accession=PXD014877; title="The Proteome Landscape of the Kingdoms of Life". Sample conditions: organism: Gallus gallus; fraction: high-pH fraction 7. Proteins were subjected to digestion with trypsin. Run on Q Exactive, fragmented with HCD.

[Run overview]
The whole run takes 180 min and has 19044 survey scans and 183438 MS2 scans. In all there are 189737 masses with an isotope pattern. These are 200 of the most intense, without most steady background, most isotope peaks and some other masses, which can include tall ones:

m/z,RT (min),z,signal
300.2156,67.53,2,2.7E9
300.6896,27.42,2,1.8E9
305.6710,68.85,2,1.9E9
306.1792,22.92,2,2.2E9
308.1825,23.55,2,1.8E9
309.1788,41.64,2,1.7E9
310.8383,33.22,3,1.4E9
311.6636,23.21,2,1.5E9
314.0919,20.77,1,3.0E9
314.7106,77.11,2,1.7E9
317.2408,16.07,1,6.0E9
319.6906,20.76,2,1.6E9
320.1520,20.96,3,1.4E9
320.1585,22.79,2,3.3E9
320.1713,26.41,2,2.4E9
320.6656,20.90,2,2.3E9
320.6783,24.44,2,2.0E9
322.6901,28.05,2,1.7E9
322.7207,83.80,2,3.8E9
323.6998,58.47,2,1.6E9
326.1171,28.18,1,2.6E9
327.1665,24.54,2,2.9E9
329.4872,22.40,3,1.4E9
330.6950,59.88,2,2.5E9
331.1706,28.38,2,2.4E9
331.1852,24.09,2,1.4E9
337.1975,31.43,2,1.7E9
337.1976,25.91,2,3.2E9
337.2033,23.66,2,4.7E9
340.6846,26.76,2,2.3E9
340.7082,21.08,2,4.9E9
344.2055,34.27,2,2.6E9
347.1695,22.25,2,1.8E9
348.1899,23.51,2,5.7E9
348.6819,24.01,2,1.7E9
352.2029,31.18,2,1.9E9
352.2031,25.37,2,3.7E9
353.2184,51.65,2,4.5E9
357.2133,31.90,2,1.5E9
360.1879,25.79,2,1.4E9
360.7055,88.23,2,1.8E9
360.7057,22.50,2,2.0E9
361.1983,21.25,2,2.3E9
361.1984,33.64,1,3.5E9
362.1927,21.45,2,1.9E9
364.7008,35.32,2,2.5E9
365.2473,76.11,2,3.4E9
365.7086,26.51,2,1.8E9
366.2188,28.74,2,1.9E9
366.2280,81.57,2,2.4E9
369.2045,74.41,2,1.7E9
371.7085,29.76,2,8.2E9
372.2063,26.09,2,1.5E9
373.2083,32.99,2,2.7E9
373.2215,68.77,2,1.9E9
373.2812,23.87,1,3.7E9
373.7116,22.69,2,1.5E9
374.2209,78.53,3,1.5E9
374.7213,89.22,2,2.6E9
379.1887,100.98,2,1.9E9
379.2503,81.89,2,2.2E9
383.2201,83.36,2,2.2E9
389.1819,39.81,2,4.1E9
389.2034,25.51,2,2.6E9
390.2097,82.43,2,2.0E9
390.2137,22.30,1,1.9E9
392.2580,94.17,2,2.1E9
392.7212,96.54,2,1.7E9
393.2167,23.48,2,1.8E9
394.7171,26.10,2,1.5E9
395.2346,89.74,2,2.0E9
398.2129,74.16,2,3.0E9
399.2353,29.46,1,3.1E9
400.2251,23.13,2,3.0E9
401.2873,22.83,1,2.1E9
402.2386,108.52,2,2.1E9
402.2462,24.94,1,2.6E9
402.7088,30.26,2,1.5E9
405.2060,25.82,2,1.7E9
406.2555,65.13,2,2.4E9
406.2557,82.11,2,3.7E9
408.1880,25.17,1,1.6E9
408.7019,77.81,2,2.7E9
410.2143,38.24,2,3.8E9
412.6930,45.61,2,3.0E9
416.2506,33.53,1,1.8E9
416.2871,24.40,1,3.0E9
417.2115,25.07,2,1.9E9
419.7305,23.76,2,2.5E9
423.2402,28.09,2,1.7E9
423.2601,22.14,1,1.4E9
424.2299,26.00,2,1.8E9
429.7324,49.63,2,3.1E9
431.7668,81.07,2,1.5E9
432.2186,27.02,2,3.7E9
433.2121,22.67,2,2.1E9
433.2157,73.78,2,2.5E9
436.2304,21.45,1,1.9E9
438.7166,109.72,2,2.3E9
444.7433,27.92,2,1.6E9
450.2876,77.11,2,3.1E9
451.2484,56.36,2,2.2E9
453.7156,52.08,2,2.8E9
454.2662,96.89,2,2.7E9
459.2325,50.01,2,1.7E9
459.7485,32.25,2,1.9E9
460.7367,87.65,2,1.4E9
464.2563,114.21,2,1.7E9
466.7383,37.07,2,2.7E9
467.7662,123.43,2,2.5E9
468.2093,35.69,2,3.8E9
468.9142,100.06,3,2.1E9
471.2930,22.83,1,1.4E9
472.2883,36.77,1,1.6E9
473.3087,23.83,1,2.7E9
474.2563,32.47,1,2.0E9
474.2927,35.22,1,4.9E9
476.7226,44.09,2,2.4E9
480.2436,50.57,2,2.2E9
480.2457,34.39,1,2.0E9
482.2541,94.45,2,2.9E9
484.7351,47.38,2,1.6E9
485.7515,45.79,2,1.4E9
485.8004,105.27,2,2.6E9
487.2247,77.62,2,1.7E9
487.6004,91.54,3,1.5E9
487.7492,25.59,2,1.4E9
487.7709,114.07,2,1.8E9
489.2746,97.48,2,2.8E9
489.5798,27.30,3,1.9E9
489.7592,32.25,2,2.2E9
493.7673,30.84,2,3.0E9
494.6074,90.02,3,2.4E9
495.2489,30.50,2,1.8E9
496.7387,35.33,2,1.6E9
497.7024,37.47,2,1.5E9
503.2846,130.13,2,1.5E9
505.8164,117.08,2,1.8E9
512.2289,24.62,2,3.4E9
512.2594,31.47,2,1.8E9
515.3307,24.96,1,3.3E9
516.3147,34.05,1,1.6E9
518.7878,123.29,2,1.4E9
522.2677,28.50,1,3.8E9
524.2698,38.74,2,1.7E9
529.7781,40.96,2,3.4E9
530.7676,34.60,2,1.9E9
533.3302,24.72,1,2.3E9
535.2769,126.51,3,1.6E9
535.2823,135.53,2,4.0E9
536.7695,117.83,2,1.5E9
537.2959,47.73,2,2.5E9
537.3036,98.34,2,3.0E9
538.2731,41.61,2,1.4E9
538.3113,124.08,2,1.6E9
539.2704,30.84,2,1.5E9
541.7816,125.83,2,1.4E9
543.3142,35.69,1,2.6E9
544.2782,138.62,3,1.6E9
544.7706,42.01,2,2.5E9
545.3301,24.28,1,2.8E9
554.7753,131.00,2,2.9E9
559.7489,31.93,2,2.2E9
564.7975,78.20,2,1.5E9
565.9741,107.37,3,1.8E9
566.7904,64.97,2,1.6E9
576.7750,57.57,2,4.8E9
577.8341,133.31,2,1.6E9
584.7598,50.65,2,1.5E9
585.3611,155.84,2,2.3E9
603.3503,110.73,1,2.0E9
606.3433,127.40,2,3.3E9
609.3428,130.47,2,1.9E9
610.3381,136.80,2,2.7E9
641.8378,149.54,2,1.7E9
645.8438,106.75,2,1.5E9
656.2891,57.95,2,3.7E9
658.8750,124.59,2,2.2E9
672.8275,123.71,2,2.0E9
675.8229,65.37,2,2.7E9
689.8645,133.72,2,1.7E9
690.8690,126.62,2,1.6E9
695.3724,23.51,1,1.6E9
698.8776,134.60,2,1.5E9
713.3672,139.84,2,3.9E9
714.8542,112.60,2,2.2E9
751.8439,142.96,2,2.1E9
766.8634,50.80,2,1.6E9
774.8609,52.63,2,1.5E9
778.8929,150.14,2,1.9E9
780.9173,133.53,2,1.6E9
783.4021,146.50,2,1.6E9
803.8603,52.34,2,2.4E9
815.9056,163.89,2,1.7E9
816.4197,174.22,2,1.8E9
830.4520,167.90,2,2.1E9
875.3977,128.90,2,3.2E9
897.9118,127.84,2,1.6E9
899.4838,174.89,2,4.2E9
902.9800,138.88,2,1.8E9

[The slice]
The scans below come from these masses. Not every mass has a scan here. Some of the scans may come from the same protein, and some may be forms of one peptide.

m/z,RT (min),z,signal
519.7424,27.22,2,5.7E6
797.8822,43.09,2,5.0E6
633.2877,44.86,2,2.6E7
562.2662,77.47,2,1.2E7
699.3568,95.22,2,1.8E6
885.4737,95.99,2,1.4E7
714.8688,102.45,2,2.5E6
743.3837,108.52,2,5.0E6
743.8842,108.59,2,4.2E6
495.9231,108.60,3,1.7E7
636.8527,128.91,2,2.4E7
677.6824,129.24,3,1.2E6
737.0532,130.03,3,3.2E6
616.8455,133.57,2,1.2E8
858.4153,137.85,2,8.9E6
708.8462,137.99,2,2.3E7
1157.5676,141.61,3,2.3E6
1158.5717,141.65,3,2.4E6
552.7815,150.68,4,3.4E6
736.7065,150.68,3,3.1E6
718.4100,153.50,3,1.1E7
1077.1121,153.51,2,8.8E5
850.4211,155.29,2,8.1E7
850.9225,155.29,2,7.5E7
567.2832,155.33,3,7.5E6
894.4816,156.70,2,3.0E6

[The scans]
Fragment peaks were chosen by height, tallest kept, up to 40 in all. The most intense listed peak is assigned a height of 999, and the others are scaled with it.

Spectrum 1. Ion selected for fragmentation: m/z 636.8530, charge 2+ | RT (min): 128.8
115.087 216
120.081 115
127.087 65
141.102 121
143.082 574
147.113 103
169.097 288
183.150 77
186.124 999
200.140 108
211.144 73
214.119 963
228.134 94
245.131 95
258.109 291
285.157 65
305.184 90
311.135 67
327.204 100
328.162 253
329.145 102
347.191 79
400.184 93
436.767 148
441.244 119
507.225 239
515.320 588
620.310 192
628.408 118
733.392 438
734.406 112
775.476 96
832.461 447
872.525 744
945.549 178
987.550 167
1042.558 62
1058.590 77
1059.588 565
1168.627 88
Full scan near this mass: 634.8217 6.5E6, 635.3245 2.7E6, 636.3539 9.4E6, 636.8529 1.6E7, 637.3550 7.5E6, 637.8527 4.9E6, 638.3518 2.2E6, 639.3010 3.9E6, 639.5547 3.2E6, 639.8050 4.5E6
Peak annotations:
ion	m/z
y1 +K	147.11
y3 +AE	347.19
y4 +C(+57.02)	507.23
y5 +L	620.31
y6 +L	733.39
y7 +V	832.46
y8 +L	945.55
y9 +N	1059.59
b2 +NV	214.12
b3 +N	328.16
b4 +L	441.24
y9-NH3	1042.56
b3-NH3	311.14
a2	186.12
NL-CO internal	200.14
NL internal	228.13
VNL internal	327.20
Likeliest peptide: NVNLVLLC(+57.02)AEK 0.99
From: Zinc finger RNA-binding protein (ZFR2, A0A8V0YRY6)

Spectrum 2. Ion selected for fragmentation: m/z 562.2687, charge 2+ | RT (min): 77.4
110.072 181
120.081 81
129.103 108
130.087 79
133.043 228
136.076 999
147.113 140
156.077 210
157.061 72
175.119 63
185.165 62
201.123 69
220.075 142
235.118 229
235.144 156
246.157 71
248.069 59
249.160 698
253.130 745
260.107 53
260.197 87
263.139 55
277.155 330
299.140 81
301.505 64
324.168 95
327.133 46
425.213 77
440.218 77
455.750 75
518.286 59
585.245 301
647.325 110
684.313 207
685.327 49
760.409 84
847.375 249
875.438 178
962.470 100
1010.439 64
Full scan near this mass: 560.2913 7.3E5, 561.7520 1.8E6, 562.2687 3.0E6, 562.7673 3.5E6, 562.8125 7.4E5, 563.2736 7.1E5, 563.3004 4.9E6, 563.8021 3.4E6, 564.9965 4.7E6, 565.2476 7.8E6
Peak annotations:
ion	m/z
y1 +H	156.08
y2 +P	253.13
y3 +A	324.17
y4 +T	425.21
y5 +C(+57.02)	585.25
y6 +V	684.31
y7 +Y	847.38
y8 +Y	1010.44
b2 +LY	277.16
b3 +Y	440.22
y2-H2O	235.12
a2	249.16
YV-CO internal	235.14
VC(+57.02) internal	260.11
YV internal	263.14
YY-CO internal	299.14
YY internal	327.13
immonium H	110.07
immonium C(cam)	133.04
immonium Y	136.08
Likeliest peptide: LYYVC(+57.02)TAPH 0.90
From: DNA-directed RNA polymerase II subunit RPB9 (POLR2I, P36954, Homo sapiens)

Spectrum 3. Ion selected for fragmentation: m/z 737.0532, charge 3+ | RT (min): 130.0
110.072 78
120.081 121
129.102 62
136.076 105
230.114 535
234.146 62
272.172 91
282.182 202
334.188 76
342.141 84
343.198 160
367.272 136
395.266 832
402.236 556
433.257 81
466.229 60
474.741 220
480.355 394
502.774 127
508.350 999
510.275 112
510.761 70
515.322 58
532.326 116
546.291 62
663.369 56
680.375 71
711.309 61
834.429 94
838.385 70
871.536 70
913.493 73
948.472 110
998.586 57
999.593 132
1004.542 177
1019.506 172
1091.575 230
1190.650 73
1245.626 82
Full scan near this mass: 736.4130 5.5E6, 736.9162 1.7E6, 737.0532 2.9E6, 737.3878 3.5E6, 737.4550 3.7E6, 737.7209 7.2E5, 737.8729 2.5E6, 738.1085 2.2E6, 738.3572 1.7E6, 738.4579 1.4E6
Peak annotations: nothing assigned
Likeliest peptide: none found

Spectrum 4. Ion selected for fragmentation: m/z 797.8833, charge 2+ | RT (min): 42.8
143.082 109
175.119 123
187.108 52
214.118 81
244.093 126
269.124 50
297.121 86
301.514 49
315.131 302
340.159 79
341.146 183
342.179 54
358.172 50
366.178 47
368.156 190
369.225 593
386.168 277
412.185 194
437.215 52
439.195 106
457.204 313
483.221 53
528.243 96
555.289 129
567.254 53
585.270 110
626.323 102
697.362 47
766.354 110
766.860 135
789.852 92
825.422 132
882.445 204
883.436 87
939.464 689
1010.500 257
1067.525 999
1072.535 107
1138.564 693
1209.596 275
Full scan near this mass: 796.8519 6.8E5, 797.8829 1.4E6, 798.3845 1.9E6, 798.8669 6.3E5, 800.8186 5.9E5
Peak annotations:
ion	m/z
y1 +R	175.12
y3 +PP	369.23
y5 +GE	555.29
y6 +A	626.32
y7 +A	697.36
y9 +GA	825.42
y10 +G	882.45
y11 +G	939.46
y12 +A	1010.50
y13 +G	1067.53
y14 +A	1138.56
y15 +A	1209.60
b2 +AA	143.08
b4 +GD	315.13
b5 +A	386.17
b6 +A	457.20
b7 +A	528.24
b4-H2O	297.12
b5-H2O	368.16
b6-H2O	439.20
b8-H2O	567.25
a5	358.17
AAA internal	214.12
AGD internal	244.09
Likeliest peptide: AAGDAAAGAGGGAAAGEPPR 0.99
From: LisH domain and HEAT repeat-containing protein KIAA1468 (KIAA1468, A0A8V0YC62)

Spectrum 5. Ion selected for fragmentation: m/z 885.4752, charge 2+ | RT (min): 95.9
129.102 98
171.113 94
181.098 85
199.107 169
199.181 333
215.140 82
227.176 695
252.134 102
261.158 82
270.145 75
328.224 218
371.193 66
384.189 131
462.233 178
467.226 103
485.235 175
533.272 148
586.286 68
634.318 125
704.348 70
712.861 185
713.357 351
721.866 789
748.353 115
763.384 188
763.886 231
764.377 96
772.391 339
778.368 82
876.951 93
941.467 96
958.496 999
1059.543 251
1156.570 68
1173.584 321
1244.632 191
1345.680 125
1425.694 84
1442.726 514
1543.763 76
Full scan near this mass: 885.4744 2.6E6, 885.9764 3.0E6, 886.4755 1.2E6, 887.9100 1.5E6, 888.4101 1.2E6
Peak annotations:
ion	m/z
y2 +NK	261.16
y4 +SN	462.23
y5 +A	533.27
y6 +T	634.32
y7 +N	748.35
y9 +PL	958.50
y10 +T	1059.54
y11 +N	1173.58
y12 +A	1244.63
y13 +T	1345.68
y14 +P	1442.73
y14^2+	721.87
y15 +T	1543.76
y15^2+	772.39
b2 +IL	227.18
b3 +T	328.22
y1-H2O	129.10
y9-NH3	941.47
y11-NH3	1156.57
y14-NH3	1425.69
y14-H2O^2+	712.86
y14-NH3^2+	713.36
y15-H2O^2+	763.38
y15-NH3^2+	763.89
a2	199.18
parent-NH3^2+	876.95
TP-CO internal	171.11
TP-H2O internal	181.10
TP internal	199.11
LT internal	215.14
PTA-H2O internal	252.13
PTA internal	270.15
TPTA internal	371.19
PTAN internal	384.19
PTANT internal	485.24
Likeliest peptide: ILTPTANTPLNTASNNK 0.99
From: Zinc finger RNA-binding protein (ZFR2, A0A8V0YRY6)

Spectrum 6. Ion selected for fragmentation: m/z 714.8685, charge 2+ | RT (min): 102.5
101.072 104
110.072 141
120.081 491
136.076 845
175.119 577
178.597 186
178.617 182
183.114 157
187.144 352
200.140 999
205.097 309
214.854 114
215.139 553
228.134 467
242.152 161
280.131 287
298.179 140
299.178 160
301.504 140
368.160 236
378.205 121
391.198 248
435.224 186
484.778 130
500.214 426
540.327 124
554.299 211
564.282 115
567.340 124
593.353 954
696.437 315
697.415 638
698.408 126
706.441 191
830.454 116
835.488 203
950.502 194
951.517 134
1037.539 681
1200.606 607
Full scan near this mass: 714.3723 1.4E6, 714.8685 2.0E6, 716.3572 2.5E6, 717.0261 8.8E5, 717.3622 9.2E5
Peak annotations:
ion	m/z
y1 +R	175.12
y5	593.35
y6 +I	706.44
y7 +E	835.49
y8 +D	950.50
y9 +S	1037.54
y10 +Y	1200.61
b2 +NL	228.13
b3 +Y	391.20
a2	200.14
immonium H	110.07
immonium Y	136.08
Likeliest peptide: NLYSDEIPHALR selected as M+1 0.99
From: Eukaryotic translation initiation factor 3 subunit E (EIF3E, Q5ZLA5)

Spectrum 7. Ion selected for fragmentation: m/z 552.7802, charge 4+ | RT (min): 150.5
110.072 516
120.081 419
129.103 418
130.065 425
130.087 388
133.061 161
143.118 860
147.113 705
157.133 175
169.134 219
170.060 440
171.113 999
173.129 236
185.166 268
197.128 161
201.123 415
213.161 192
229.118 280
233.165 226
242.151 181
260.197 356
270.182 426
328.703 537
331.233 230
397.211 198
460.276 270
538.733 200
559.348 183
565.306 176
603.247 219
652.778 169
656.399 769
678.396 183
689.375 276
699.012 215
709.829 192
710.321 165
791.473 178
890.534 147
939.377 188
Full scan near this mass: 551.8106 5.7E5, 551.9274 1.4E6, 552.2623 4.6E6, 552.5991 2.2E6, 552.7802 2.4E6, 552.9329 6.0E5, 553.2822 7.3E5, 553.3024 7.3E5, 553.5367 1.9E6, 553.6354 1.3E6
Peak annotations:
ion	m/z
y1 +K	147.11
y2 +I	260.20
y5 +SSM	565.31
y6 +L	678.40
y7 +I	791.47
y8 +V	890.53
y18^3+	699.01
b2 +ID	229.12
y1-H2O	129.10
y1-NH3	130.09
a2	201.12
immonium H	110.07
Likeliest peptide: IDMEHLSPEHEVILSSMIK 0.90
From: LisH domain and HEAT repeat-containing protein KIAA1468 (KIAA1468, A0A8V0YC62)

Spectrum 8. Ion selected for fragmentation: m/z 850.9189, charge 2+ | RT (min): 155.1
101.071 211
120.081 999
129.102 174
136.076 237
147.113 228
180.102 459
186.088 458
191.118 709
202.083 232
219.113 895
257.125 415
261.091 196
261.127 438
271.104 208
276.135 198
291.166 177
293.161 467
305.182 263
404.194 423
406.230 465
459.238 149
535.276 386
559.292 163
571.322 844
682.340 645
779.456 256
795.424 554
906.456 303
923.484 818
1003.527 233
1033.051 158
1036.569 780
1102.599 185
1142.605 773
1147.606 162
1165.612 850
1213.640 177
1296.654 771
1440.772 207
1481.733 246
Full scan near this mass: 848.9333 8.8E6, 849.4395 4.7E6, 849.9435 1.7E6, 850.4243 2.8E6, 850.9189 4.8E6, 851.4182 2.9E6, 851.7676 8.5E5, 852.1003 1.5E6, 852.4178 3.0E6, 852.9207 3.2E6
Peak annotations:
ion	m/z
y1 +K	147.11
y3 +SA	305.18
y4 +T	406.23
y5 +E	535.28
y6 +F	682.34
y7 +L	795.42
y8 +Q	923.48
y9 +I	1036.57
y10 +E	1165.61
y11 +M	1296.65
y13 +GQ	1481.73
b2 +FA	219.11
b3 +G	276.14
b4 +Q	404.19
y1-H2O	129.10
y8-NH3	906.46
y10-H2O	1147.61
a2	191.12
GQ internal	186.09
AGQ internal	257.13
ME internal	261.09
immonium Q	101.07
immonium F	120.08
Likeliest peptide: FAGQMEIQLFETSAK selected as M+1 0.99
From: Ras-related protein Rab-35 (RAB35, A0A8V0ZG00)

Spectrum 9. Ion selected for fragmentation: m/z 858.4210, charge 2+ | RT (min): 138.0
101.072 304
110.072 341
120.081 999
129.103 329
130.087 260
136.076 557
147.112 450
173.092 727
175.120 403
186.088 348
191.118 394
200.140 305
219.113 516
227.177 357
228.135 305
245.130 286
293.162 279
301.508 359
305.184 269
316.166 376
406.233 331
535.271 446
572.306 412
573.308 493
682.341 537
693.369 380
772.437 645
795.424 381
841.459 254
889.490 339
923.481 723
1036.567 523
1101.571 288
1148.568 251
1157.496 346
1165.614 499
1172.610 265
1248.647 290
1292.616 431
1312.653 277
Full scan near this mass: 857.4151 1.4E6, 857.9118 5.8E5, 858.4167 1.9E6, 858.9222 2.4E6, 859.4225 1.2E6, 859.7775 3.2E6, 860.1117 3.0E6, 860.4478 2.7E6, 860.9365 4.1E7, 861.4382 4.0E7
Peak annotations:
ion	m/z
y1 +K	147.11
y3 +SA	305.18
y4 +T	406.23
y5 +E	535.27
y6 +F	682.34
y7 +L	795.42
y8 +Q	923.48
y9 +I	1036.57
y10 +E	1165.61
y11 +M(+15.99)	1312.65
b2 +FA	219.11
y1-H2O	129.10
y1-NH3	130.09
y2-H2O	200.14
y10-NH3	1148.57
y11-CH4SO	1248.65
b11-H2O	1292.62
a2	191.12
GQ internal	186.09
immonium Q	101.07
immonium F	120.08
Likeliest peptide: FAGQM(+15.99)EIQLFETSAK 0.99
From: Ras-related protein Rab-35 (RAB35, A0A8V0ZG00)

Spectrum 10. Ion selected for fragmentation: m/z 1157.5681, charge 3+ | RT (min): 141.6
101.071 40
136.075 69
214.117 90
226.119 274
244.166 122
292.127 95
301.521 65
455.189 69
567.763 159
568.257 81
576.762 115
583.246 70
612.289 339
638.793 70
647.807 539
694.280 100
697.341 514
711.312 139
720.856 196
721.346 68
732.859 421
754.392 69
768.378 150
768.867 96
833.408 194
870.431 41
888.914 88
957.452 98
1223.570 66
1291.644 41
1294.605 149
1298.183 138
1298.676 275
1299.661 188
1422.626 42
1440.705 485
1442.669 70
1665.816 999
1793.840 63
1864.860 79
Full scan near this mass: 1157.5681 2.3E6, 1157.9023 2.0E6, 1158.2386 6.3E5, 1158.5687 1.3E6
Peak annotations:
ion	m/z
y2 +PK	244.17
y7	870.43
y8 +S	957.45
y13	1440.71
y13^2+	720.86
y15 +PQ	1665.82
y15^2+	833.41
y16 +Q	1793.84
b2 +QY	292.13
b3 +Y	455.19
b4 +Q	583.25
b5 +Q	711.31
b11	1223.57
b12 +A	1294.61
y16-NH3^2+	888.91
b5-NH3	694.28
a1	101.07
AAA internal	214.12
QP internal	226.12
immonium Y	136.08
Likeliest peptide: QYYQQPTATAAAVAAAAQPQPSVAESYYQTAPK 0.90
From: Zinc finger RNA-binding protein (ZFR2, A0A8V0YRY6)

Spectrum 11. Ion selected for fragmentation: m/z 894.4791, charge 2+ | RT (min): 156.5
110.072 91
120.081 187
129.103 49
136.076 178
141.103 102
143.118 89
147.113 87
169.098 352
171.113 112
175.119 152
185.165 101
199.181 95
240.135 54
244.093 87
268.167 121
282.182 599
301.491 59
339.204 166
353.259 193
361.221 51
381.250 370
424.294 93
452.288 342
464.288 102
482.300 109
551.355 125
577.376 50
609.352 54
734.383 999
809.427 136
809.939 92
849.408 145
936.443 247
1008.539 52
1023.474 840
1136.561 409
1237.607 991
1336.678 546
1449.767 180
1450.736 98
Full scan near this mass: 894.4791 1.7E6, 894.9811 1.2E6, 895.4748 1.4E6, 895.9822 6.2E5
Peak annotations:
ion	m/z
y1 +R	175.12
y3 +SV	361.22
y6 +PEF	734.38
y7 +D	849.41
y8 +S	936.44
y9 +S	1023.47
y10 +L	1136.56
y11 +T	1237.61
y12 +V	1336.68
y13 +L	1449.77
y15^2+ +PA	809.43
b2 +VA	171.11
b3 +P	268.17
b4 +A	339.20
b5 +L	452.29
b6 +V	551.36
a2	143.12
a5	424.29
AP-CO internal	141.10
AP internal	169.10
APA internal	240.14
PAL internal	282.18
PALV internal	381.25
PALVT internal	482.30
immonium F	120.08
Likeliest peptide: VAPALVTLSSDPEFSVR 0.99
From: a variant or close relative of LisH domain and HEAT repeat-containing protein KIAA1468 (KIAA1468, A0A8V0YC62)

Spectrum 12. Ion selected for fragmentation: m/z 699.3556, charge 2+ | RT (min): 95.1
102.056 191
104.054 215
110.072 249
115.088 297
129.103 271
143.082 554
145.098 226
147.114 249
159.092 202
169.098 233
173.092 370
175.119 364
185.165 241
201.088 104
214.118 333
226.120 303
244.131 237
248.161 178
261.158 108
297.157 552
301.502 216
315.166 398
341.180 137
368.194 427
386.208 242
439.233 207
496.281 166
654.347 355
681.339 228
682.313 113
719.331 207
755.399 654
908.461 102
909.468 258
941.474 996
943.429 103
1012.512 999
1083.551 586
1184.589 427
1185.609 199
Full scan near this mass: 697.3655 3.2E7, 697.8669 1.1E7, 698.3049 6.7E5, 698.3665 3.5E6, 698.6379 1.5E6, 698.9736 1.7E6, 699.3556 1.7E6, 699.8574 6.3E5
Peak annotations:
ion	m/z
y1 +K	147.11
y2 +T	248.16
y4 +TF	496.28
y6 +GT	654.35
y7 +T	755.40
y8 +W	941.47
y9 +A	1012.51
y10 +A	1083.55
y11 +T	1184.59
b2 +AA	143.08
b3 +A	214.12
b4 +T	315.17
b5 +A	386.21
y1-H2O	129.10
b4-H2O	297.16
b5-H2O	368.19
b6-H2O	439.23
a2	115.09
AT-CO internal	145.10
AT internal	173.09
AAT-H2O internal	226.12
AAT internal	244.13
immonium W	159.09
Likeliest peptide: AAATAAWTGTTFTK 0.99
From: Zinc finger RNA-binding protein (ZFR2, A0A8V0YRY6)

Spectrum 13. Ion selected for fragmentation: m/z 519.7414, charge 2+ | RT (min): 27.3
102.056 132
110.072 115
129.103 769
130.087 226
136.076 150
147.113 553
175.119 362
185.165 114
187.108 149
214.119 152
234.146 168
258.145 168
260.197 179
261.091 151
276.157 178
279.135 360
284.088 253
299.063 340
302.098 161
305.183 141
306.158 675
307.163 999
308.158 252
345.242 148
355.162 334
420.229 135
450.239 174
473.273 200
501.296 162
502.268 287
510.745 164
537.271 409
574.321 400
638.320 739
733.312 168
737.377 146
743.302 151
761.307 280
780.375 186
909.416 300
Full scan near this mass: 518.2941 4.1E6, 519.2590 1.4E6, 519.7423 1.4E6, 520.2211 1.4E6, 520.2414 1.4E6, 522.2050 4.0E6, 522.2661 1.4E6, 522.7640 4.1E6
Peak annotations:
ion	m/z
y1 +K	147.11
y4 +GM(+15.99)V	450.24
y5 +S	537.27
y6 +T	638.32
b3 +EGD	302.10
y1-H2O	129.10
y1-NH3	130.09
y5-CH4SO	473.27
y6-CH4SO	574.32
b3-H2O	284.09
a1	102.06
Likeliest peptide: EGDVTSGM(+15.99)VK 0.99
From: Zinc finger RNA-binding protein (ZFR2, A0A8V0YRY6)

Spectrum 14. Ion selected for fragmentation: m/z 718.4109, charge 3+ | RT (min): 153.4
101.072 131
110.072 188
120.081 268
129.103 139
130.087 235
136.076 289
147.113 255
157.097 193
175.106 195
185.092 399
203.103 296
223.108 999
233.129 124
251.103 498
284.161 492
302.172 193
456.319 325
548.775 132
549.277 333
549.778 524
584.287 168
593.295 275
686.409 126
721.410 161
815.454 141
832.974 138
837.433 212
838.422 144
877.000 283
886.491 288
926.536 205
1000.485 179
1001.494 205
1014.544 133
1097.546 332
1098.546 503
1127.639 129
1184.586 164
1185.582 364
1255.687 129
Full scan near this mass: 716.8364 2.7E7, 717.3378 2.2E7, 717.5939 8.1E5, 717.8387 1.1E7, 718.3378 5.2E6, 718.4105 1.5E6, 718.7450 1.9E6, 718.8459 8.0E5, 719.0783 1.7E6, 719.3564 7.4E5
Peak annotations:
ion	m/z
y1 +K	147.11
y4 +PIV	456.32
y6 +TE	686.41
y7 +E	815.45
y8 +A	886.49
y9 +Q	1014.54
y10 +L	1127.64
y11 +Q	1255.69
y15^2+	877.00
y16^2+ +V	926.54
b2 +TT	203.10
b3 +V	302.17
y1-H2O	129.10
y1-NH3	130.09
y14-NH3^2+	832.97
b2-H2O	185.09
b3-H2O	284.16
a2	175.11
immonium Q	101.07
Likeliest peptide: TTVVAQLK(+57.02)QLQAETEPIVK 0.70
From: Eukaryotic translation initiation factor 3 subunit E (EIF3E, Q5ZLA5), if the peptide is right

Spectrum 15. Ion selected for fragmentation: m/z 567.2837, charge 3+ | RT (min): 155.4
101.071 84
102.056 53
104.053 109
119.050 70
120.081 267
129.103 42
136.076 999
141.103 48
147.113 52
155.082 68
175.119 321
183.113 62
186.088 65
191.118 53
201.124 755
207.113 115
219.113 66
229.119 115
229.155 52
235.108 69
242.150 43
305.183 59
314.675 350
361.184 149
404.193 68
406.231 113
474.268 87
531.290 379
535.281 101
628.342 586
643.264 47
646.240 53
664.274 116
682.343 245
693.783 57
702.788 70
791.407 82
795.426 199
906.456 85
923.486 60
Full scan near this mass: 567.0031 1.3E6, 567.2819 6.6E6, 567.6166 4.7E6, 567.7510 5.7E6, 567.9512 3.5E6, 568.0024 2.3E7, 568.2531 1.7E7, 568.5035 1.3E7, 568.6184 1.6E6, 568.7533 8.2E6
Relative to scan 9, the neutral mass is about 16.00 Da lighter. Recurring here: scan 9's b2, y1, y3, y4, y6, y7 and y8.
Peak annotations:
ion	m/z
y1 +K	147.11
y3 +SA	305.18
y4 +T	406.23
y6 +FE	682.34
y7 +L	795.43
y8 +Q	923.49
b2 +FA	219.11
b4 +GQ	404.19
b6 +ME	664.27
y1-H2O	129.10
y2-NH3	201.12
y8-NH3	906.46
a2	191.12
immonium Q	101.07
immonium E	102.06
immonium M	104.05
immonium F	120.08
Likeliest peptide: FAGQMEIQLFETSAK 0.99
From: Ras-related protein Rab-35 (RAB35, A0A8V0ZG00)

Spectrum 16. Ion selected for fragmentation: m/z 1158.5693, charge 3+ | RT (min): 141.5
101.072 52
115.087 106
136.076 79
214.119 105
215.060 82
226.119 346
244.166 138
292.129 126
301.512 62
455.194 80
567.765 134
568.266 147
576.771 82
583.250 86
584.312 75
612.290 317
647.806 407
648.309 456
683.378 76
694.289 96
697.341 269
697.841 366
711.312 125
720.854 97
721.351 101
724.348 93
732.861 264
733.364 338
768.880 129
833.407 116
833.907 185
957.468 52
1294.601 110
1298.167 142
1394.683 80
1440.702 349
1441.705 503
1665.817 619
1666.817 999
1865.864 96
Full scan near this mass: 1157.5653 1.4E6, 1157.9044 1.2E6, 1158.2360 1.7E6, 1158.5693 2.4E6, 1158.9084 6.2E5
Peak annotations:
ion	m/z
y2 +PK	244.17
y8	957.47
y13	1440.70
y13^2+	720.85
y15 +PQ	1665.82
y15^2+	833.41
b2 +QY	292.13
b3 +Y	455.19
b4 +Q	583.25
b5 +Q	711.31
b12	1294.60
b5-NH3	694.29
a1	101.07
AAA internal	214.12
immonium Y	136.08
y13^2+ isotope	721.35
y15^2+ isotope	833.91
y13 isotope	1441.71
y15 isotope	1666.82
Likeliest peptide: QYYQQPTATAAAVAAAAQPQPSVAESYYQTAPK selected as M+3 0.85
From: Zinc finger RNA-binding protein (ZFR2, A0A8V0YRY6)

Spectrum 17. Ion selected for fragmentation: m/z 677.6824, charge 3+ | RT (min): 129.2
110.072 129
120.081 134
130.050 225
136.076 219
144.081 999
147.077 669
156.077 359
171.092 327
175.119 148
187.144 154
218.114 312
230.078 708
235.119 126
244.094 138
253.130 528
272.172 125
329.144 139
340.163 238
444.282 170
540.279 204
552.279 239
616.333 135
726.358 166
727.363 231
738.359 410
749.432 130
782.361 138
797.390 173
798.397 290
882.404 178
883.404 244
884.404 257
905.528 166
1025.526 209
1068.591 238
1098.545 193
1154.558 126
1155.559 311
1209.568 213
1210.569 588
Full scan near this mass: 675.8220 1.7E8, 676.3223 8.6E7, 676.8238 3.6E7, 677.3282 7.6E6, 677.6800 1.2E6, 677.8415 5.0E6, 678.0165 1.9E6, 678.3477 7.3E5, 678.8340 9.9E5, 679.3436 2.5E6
Peak annotations:
ion	m/z
y4	444.28
y7 +APH	749.43
y9 +GV	905.53
y10 +Y	1068.59
b2 +NE	244.09
immonium H	110.07
immonium F	120.08
immonium Y	136.08
Likeliest peptide: NENFAVSTVYGVAPHPSLK selected as M+1 0.80
From: LisH domain and HEAT repeat-containing protein KIAA1468 (KIAA1468, A0A8V0YC62), if the peptide is right

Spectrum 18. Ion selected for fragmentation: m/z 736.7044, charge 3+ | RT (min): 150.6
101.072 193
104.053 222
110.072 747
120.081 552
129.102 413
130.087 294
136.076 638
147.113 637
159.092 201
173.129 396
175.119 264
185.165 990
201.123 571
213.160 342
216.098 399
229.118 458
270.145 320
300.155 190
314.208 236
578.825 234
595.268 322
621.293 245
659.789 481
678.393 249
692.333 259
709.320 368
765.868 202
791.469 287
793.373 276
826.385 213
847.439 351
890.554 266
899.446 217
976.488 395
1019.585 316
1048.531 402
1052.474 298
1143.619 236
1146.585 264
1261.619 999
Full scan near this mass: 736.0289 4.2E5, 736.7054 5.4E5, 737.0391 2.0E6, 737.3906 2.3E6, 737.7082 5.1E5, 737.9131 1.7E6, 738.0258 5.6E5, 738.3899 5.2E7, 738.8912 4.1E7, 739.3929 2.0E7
The same neutral mass as scan 7, in a different charge state and at about the same time. Recurring here: that scan's b2, y1, y6, y7 and y8.
Peak annotations:
ion	m/z
y1 +K	147.11
y6	678.39
y7 +I	791.47
y8 +V	890.55
y9 +E	1019.59
y10^2+ +H	578.83
b2 +ID	229.12
b7	826.39
b9 +PE	1052.47
b10^2+ +H	595.27
b11^2+ +E	659.79
b12^2+ +V	709.32
b13^2+ +I	765.87
y1-H2O	129.10
y1-NH3	130.09
a2	201.12
VI-CO internal	185.17
VI internal	213.16
ILS internal	314.21
immonium M	104.05
immonium H	110.07
Likeliest peptide: IDMEHLSPEHEVILSSMIK 0.90
From: LisH domain and HEAT repeat-containing protein KIAA1468 (KIAA1468, A0A8V0YC62)

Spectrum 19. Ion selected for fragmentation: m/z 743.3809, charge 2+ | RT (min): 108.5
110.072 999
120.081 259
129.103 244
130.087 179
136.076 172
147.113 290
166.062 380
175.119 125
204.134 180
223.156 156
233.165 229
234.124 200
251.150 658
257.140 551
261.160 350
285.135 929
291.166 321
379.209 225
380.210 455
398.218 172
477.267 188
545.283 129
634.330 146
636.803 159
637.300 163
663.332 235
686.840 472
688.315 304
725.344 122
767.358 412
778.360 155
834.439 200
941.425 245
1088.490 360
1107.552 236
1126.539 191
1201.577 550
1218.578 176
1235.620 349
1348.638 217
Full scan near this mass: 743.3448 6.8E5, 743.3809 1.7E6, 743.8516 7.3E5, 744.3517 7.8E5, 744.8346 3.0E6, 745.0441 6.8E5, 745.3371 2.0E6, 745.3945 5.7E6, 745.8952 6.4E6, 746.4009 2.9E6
Peak annotations:
ion	m/z
y1 +K	147.11
y6	634.33
y8 +SI	834.44
y10 +C(+57.02)I	1107.55
y11 +Q	1235.62
y12^2+ +H	686.84
b2 +IH	251.15
b3 +Q	379.21
y1-H2O	129.10
y1-NH3	130.09
y10-H2O^2+	545.28
y11-NH3	1218.58
a2	223.16
immonium H	110.07
Likeliest peptide: IHQC(+57.02)ISIGMLADK 0.99
From: Eukaryotic translation initiation factor 3 subunit E (EIF3E, Q5ZLA5) (or a close relative)
Probable co-eluting peptide: HFLFYDGESVSGK [z=2] - y2 204.13, b2 285.14, y3 291.17, b3 398.22, y5 477.27, y7 663.33, y8 778.36, y9 941.43, y10 1088.49, y11 1201.58, y12 1348.64

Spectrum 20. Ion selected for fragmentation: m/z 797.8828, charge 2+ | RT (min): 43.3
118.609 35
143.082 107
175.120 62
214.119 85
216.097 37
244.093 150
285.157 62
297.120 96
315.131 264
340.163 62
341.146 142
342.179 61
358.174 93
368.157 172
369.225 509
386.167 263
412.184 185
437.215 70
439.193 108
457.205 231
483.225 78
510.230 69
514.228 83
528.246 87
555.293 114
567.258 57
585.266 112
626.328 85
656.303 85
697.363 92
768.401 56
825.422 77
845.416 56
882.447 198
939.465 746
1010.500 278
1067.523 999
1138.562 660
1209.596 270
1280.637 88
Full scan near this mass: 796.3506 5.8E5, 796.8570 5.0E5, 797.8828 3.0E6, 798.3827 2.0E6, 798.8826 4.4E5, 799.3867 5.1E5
Same precursor as scan 4. The peaks in common include that scan's y7, y9, y10, y11, y12, y13, y14 and y15.
Peak annotations:
ion	m/z
y1 +R	175.12
y3 +PP	369.23
y5 +GE	555.29
y6 +A	626.33
y7 +A	697.36
y8 +A	768.40
y9 +G	825.42
y10 +G	882.45
y11 +G	939.47
y12 +A	1010.50
y13 +G	1067.52
y14 +A	1138.56
y15 +A	1209.60
y16 +A	1280.64
b2 +AA	143.08
b4 +GD	315.13
b5 +A	386.17
b6 +A	457.21
b7 +A	528.25
b8 +G	585.27
b9 +A	656.30
b4-H2O	297.12
b5-H2O	368.16
b6-H2O	439.19
b7-H2O	510.23
b8-H2O	567.26
a5	358.17
AAA internal	214.12
AGD internal	244.09
Likeliest peptide: AAGDAAAGAGGGAAAGEPPR 0.99
From: LisH domain and HEAT repeat-containing protein KIAA1468 (KIAA1468, A0A8V0YC62)

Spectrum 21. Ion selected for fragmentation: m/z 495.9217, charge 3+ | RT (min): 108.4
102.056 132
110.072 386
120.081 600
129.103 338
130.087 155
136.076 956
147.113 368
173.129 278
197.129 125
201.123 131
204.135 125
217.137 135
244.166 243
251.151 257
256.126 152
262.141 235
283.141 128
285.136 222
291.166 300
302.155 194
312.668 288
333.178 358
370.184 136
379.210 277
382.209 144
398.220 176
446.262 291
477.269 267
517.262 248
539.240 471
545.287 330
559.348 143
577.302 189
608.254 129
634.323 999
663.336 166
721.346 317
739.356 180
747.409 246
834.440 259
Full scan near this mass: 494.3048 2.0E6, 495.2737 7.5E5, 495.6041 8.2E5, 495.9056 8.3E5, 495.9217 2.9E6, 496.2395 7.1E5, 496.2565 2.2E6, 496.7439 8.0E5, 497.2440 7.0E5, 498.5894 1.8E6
Same neutral mass as scan 19, in a different charge state and at about the same time. Shared peaks include that scan's b2, b3, y1, y6 and y8.
Peak annotations:
ion	m/z
y1 +K	147.11
y2 +D	262.14
y3 +A	333.18
y4 +L	446.26
y5 +M	577.30
y6 +G	634.32
y7 +I	747.41
y8 +S	834.44
b2 +IH	251.15
b3 +Q	379.21
b4 +C(+57.02)	539.24
b6 +IS	739.36
b6^2+	370.18
y1-H2O	129.10
y1-NH3	130.09
b6-H2O	721.35
IS-CO internal	173.13
IS internal	201.12
IGM internal	302.16
immonium H	110.07
Likeliest peptide: IHQC(+57.02)ISIGMLADK 0.99
From: Eukaryotic translation initiation factor 3 subunit E (EIF3E, Q5ZLA5) (or a close relative)
Probable co-eluting peptide: HFLFYDGESVSGK [z=3] - y2 204.14, b2 285.14, y3 291.17, b3 398.22, y5 477.27, b4 545.29, y7 663.34

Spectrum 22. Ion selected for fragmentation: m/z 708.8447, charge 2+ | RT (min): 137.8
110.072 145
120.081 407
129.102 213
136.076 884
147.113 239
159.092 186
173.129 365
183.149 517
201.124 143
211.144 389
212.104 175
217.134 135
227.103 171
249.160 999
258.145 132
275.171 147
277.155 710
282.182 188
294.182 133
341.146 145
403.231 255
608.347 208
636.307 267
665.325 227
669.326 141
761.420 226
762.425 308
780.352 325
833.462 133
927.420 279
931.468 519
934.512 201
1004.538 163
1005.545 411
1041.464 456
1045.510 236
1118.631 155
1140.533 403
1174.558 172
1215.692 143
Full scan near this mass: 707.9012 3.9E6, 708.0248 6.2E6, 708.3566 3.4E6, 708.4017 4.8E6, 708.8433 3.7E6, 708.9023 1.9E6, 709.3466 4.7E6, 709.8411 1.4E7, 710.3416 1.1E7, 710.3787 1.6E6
Peak annotations:
ion	m/z
y1 +K	147.11
y2 +Q	275.17
y4 +GA	403.23
y6 +FD	665.33
y7 +D	780.35
y8 +F	927.42
y9 +N	1041.46
y10 +V	1140.53
b2 +LY	277.16
y1-H2O	129.10
y2-NH3	258.15
a2	249.16
immonium F	120.08
immonium Y	136.08
Likeliest peptide: LYVNFDFDGAQK 0.99
From: Eukaryotic translation initiation factor 3 subunit E (EIF3E, Q5ZLA5)

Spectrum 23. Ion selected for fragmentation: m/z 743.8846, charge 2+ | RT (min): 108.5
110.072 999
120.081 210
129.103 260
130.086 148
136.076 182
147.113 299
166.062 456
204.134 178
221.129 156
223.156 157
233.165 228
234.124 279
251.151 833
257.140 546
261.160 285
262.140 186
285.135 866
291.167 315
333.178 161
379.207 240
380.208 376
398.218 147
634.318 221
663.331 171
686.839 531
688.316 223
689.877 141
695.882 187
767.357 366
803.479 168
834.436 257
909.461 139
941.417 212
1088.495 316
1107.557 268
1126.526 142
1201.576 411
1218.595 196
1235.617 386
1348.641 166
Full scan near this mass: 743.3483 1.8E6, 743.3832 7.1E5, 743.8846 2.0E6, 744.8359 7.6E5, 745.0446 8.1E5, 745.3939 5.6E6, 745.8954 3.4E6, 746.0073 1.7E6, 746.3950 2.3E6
Peak annotations:
ion	m/z
y1 +K	147.11
y2 +D	262.14
y3 +A	333.18
y6 +GML	634.32
y8 +SI	834.44
y10 +C(+57.02)I	1107.56
y11 +Q	1235.62
y12^2+ +H	686.84
b2 +IH	251.15
b3 +Q	379.21
b8	909.46
y1-H2O	129.10
y1-NH3	130.09
y11-NH3	1218.60
a2	223.16
immonium H	110.07
Likeliest peptide: IHQC(+57.02)ISIGMLADK selected as M+1 0.99
From: Eukaryotic translation initiation factor 3 subunit E (EIF3E, Q5ZLA5) (or a close relative)

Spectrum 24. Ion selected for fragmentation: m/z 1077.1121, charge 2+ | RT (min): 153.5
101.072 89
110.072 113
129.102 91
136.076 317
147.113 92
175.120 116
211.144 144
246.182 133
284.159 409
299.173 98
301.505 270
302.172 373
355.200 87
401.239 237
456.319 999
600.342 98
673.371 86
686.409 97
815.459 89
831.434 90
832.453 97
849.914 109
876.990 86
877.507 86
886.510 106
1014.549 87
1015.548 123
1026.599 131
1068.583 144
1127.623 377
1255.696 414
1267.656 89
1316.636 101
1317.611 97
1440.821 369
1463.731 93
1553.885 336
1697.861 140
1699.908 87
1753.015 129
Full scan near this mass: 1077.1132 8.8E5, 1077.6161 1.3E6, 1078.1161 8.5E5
Peak annotations:
ion	m/z
y1 +K	147.11
y2 +V	246.18
y4 +PI	456.32
y6 +TE	686.41
y7 +E	815.46
y9 +QA	1014.55
y10 +L	1127.62
y11 +Q	1255.70
y12 +K(+57.02)	1440.82
y13 +L	1553.89
y15 +AQ	1753.02
y15^2+	876.99
b3 +TTV	302.17
b4 +V	401.24
b6 +AQ	600.34
b9 +LK(+57.02)Q	1026.60
y1-H2O	129.10
b3-H2O	284.16
parent-NH3^2+	1068.58
PI internal	211.14
VAQ internal	299.17
immonium Q	101.07
Likeliest peptide: TTVVAQLK(+57.02)QLQAETEPIVK 0.90
From: Eukaryotic translation initiation factor 3 subunit E (EIF3E, Q5ZLA5)

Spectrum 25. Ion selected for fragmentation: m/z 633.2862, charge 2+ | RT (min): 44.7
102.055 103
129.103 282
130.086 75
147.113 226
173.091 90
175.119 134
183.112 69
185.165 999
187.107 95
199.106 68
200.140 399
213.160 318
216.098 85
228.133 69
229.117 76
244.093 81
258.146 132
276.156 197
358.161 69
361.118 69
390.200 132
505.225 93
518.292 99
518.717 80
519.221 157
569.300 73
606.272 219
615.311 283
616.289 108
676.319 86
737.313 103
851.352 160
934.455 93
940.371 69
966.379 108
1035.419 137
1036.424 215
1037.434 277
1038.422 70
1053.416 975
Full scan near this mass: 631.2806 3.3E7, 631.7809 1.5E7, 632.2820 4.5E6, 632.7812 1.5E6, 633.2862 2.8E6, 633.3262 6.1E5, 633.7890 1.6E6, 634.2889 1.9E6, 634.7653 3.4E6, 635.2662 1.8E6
Peak annotations:
ion	m/z
y1 +K	147.11
y2 +E	276.16
y3 +N	390.20
y4 +D	505.23
y5 +T	606.27
y6 +M	737.31
y7 +N	851.35
y8 +D	966.38
y9 +S	1053.42
b2 +LV	213.16
y1-H2O	129.10
y1-NH3	130.09
y2-H2O	258.15
a2	185.17
VS internal	187.11
NE-CO internal	216.10
NE internal	244.09
DNM internal	361.12
immonium E	102.06
Likeliest peptide: LVSDNMTDNEK 0.99
From: Zinc finger RNA-binding protein (ZFR2, A0A8V0YRY6)

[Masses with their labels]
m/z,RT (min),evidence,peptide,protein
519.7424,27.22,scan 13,EGDVTSGM(+15.99)VK,ZFR2
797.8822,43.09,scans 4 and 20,AAGDAAAGAGGGAAAGEPPR,LisH domain and HEAT repeat-containing protein KIAA1468 (A0A8V0YC62)
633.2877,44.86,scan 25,LVSDNMTDNEK,ZFR2
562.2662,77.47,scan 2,LYYVC(+57.02)TAPH,POLR2I
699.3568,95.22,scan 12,AAATAAWTGTTFTK,ZFR2
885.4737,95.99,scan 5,ILTPTANTPLNTASNNK,ZFR2
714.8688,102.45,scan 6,NLYSDEIPHALR selected as M+1,EIF3E
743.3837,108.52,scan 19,IHQC(+57.02)ISIGMLADK,EIF3E (or a close relative)
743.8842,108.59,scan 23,IHQC(+57.02)ISIGMLADK selected as M+1,EIF3E (or a close relative)
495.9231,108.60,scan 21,IHQC(+57.02)ISIGMLADK,EIF3E (or a close relative)
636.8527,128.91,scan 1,NVNLVLLC(+57.02)AEK,ZFR2
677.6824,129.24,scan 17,NENFAVSTVYGVAPHPSLK selected as M+1 (uncertain),"LisH domain and HEAT repeat-containing protein KIAA1468 (A0A8V0YC62), if the peptide is right"
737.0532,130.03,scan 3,no label,-
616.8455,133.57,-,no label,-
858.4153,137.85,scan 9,FAGQM(+15.99)EIQLFETSAK,RAB35
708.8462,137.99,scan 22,LYVNFDFDGAQK,EIF3E
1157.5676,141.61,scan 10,QYYQQPTATAAAVAAAAQPQPSVAESYYQTAPK,ZFR2
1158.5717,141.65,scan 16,QYYQQPTATAAAVAAAAQPQPSVAESYYQTAPK selected as M+3,ZFR2
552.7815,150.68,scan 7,IDMEHLSPEHEVILSSMIK,LisH domain and HEAT repeat-containing protein KIAA1468 (A0A8V0YC62)
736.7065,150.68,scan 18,IDMEHLSPEHEVILSSMIK,LisH domain and HEAT repeat-containing protein KIAA1468 (A0A8V0YC62)
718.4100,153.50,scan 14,TTVVAQLK(+57.02)QLQAETEPIVK (uncertain),"EIF3E, if the peptide is right"
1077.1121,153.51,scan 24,TTVVAQLK(+57.02)QLQAETEPIVK,EIF3E
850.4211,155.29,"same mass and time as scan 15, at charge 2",FAGQMEIQLFETSAK,RAB35
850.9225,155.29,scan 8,FAGQMEIQLFETSAK selected as M+1,RAB35
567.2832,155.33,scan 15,FAGQMEIQLFETSAK,RAB35
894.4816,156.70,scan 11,VAPALVTLSSDPEFSVR,a variant or close relative of LisH domain and HEAT repeat-containing protein KIAA1468 (A0A8V0YC62)

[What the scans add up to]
- Scans 1, 5, 10, 12, 13, 16 and 25: 6 peptides of Zinc finger RNA-binding protein (ZFR2, A0A8V0YRY6). These scans cover residues 154-186, 292-305, 462-478, 754-764, 802-812 and 876-885 of its 1071 residues.
- Scans 4, 7, 11, 18 and 20: 3 peptides of LisH domain and HEAT repeat-containing protein KIAA1468 (KIAA1468, A0A8V0YC62) or of its close relatives. Scan 17 may belong here too.
- Scans 6, 19, 21, 22, 23 and 24: 4 peptides of Eukaryotic translation initiation factor 3 subunit E (EIF3E, Q5ZLA5). These scans cover residues 60-71, 75-93, 299-310 and 347-359 of its 445 residues. 1 of the peptides could also come from a close relative. Scan 14 may belong here too.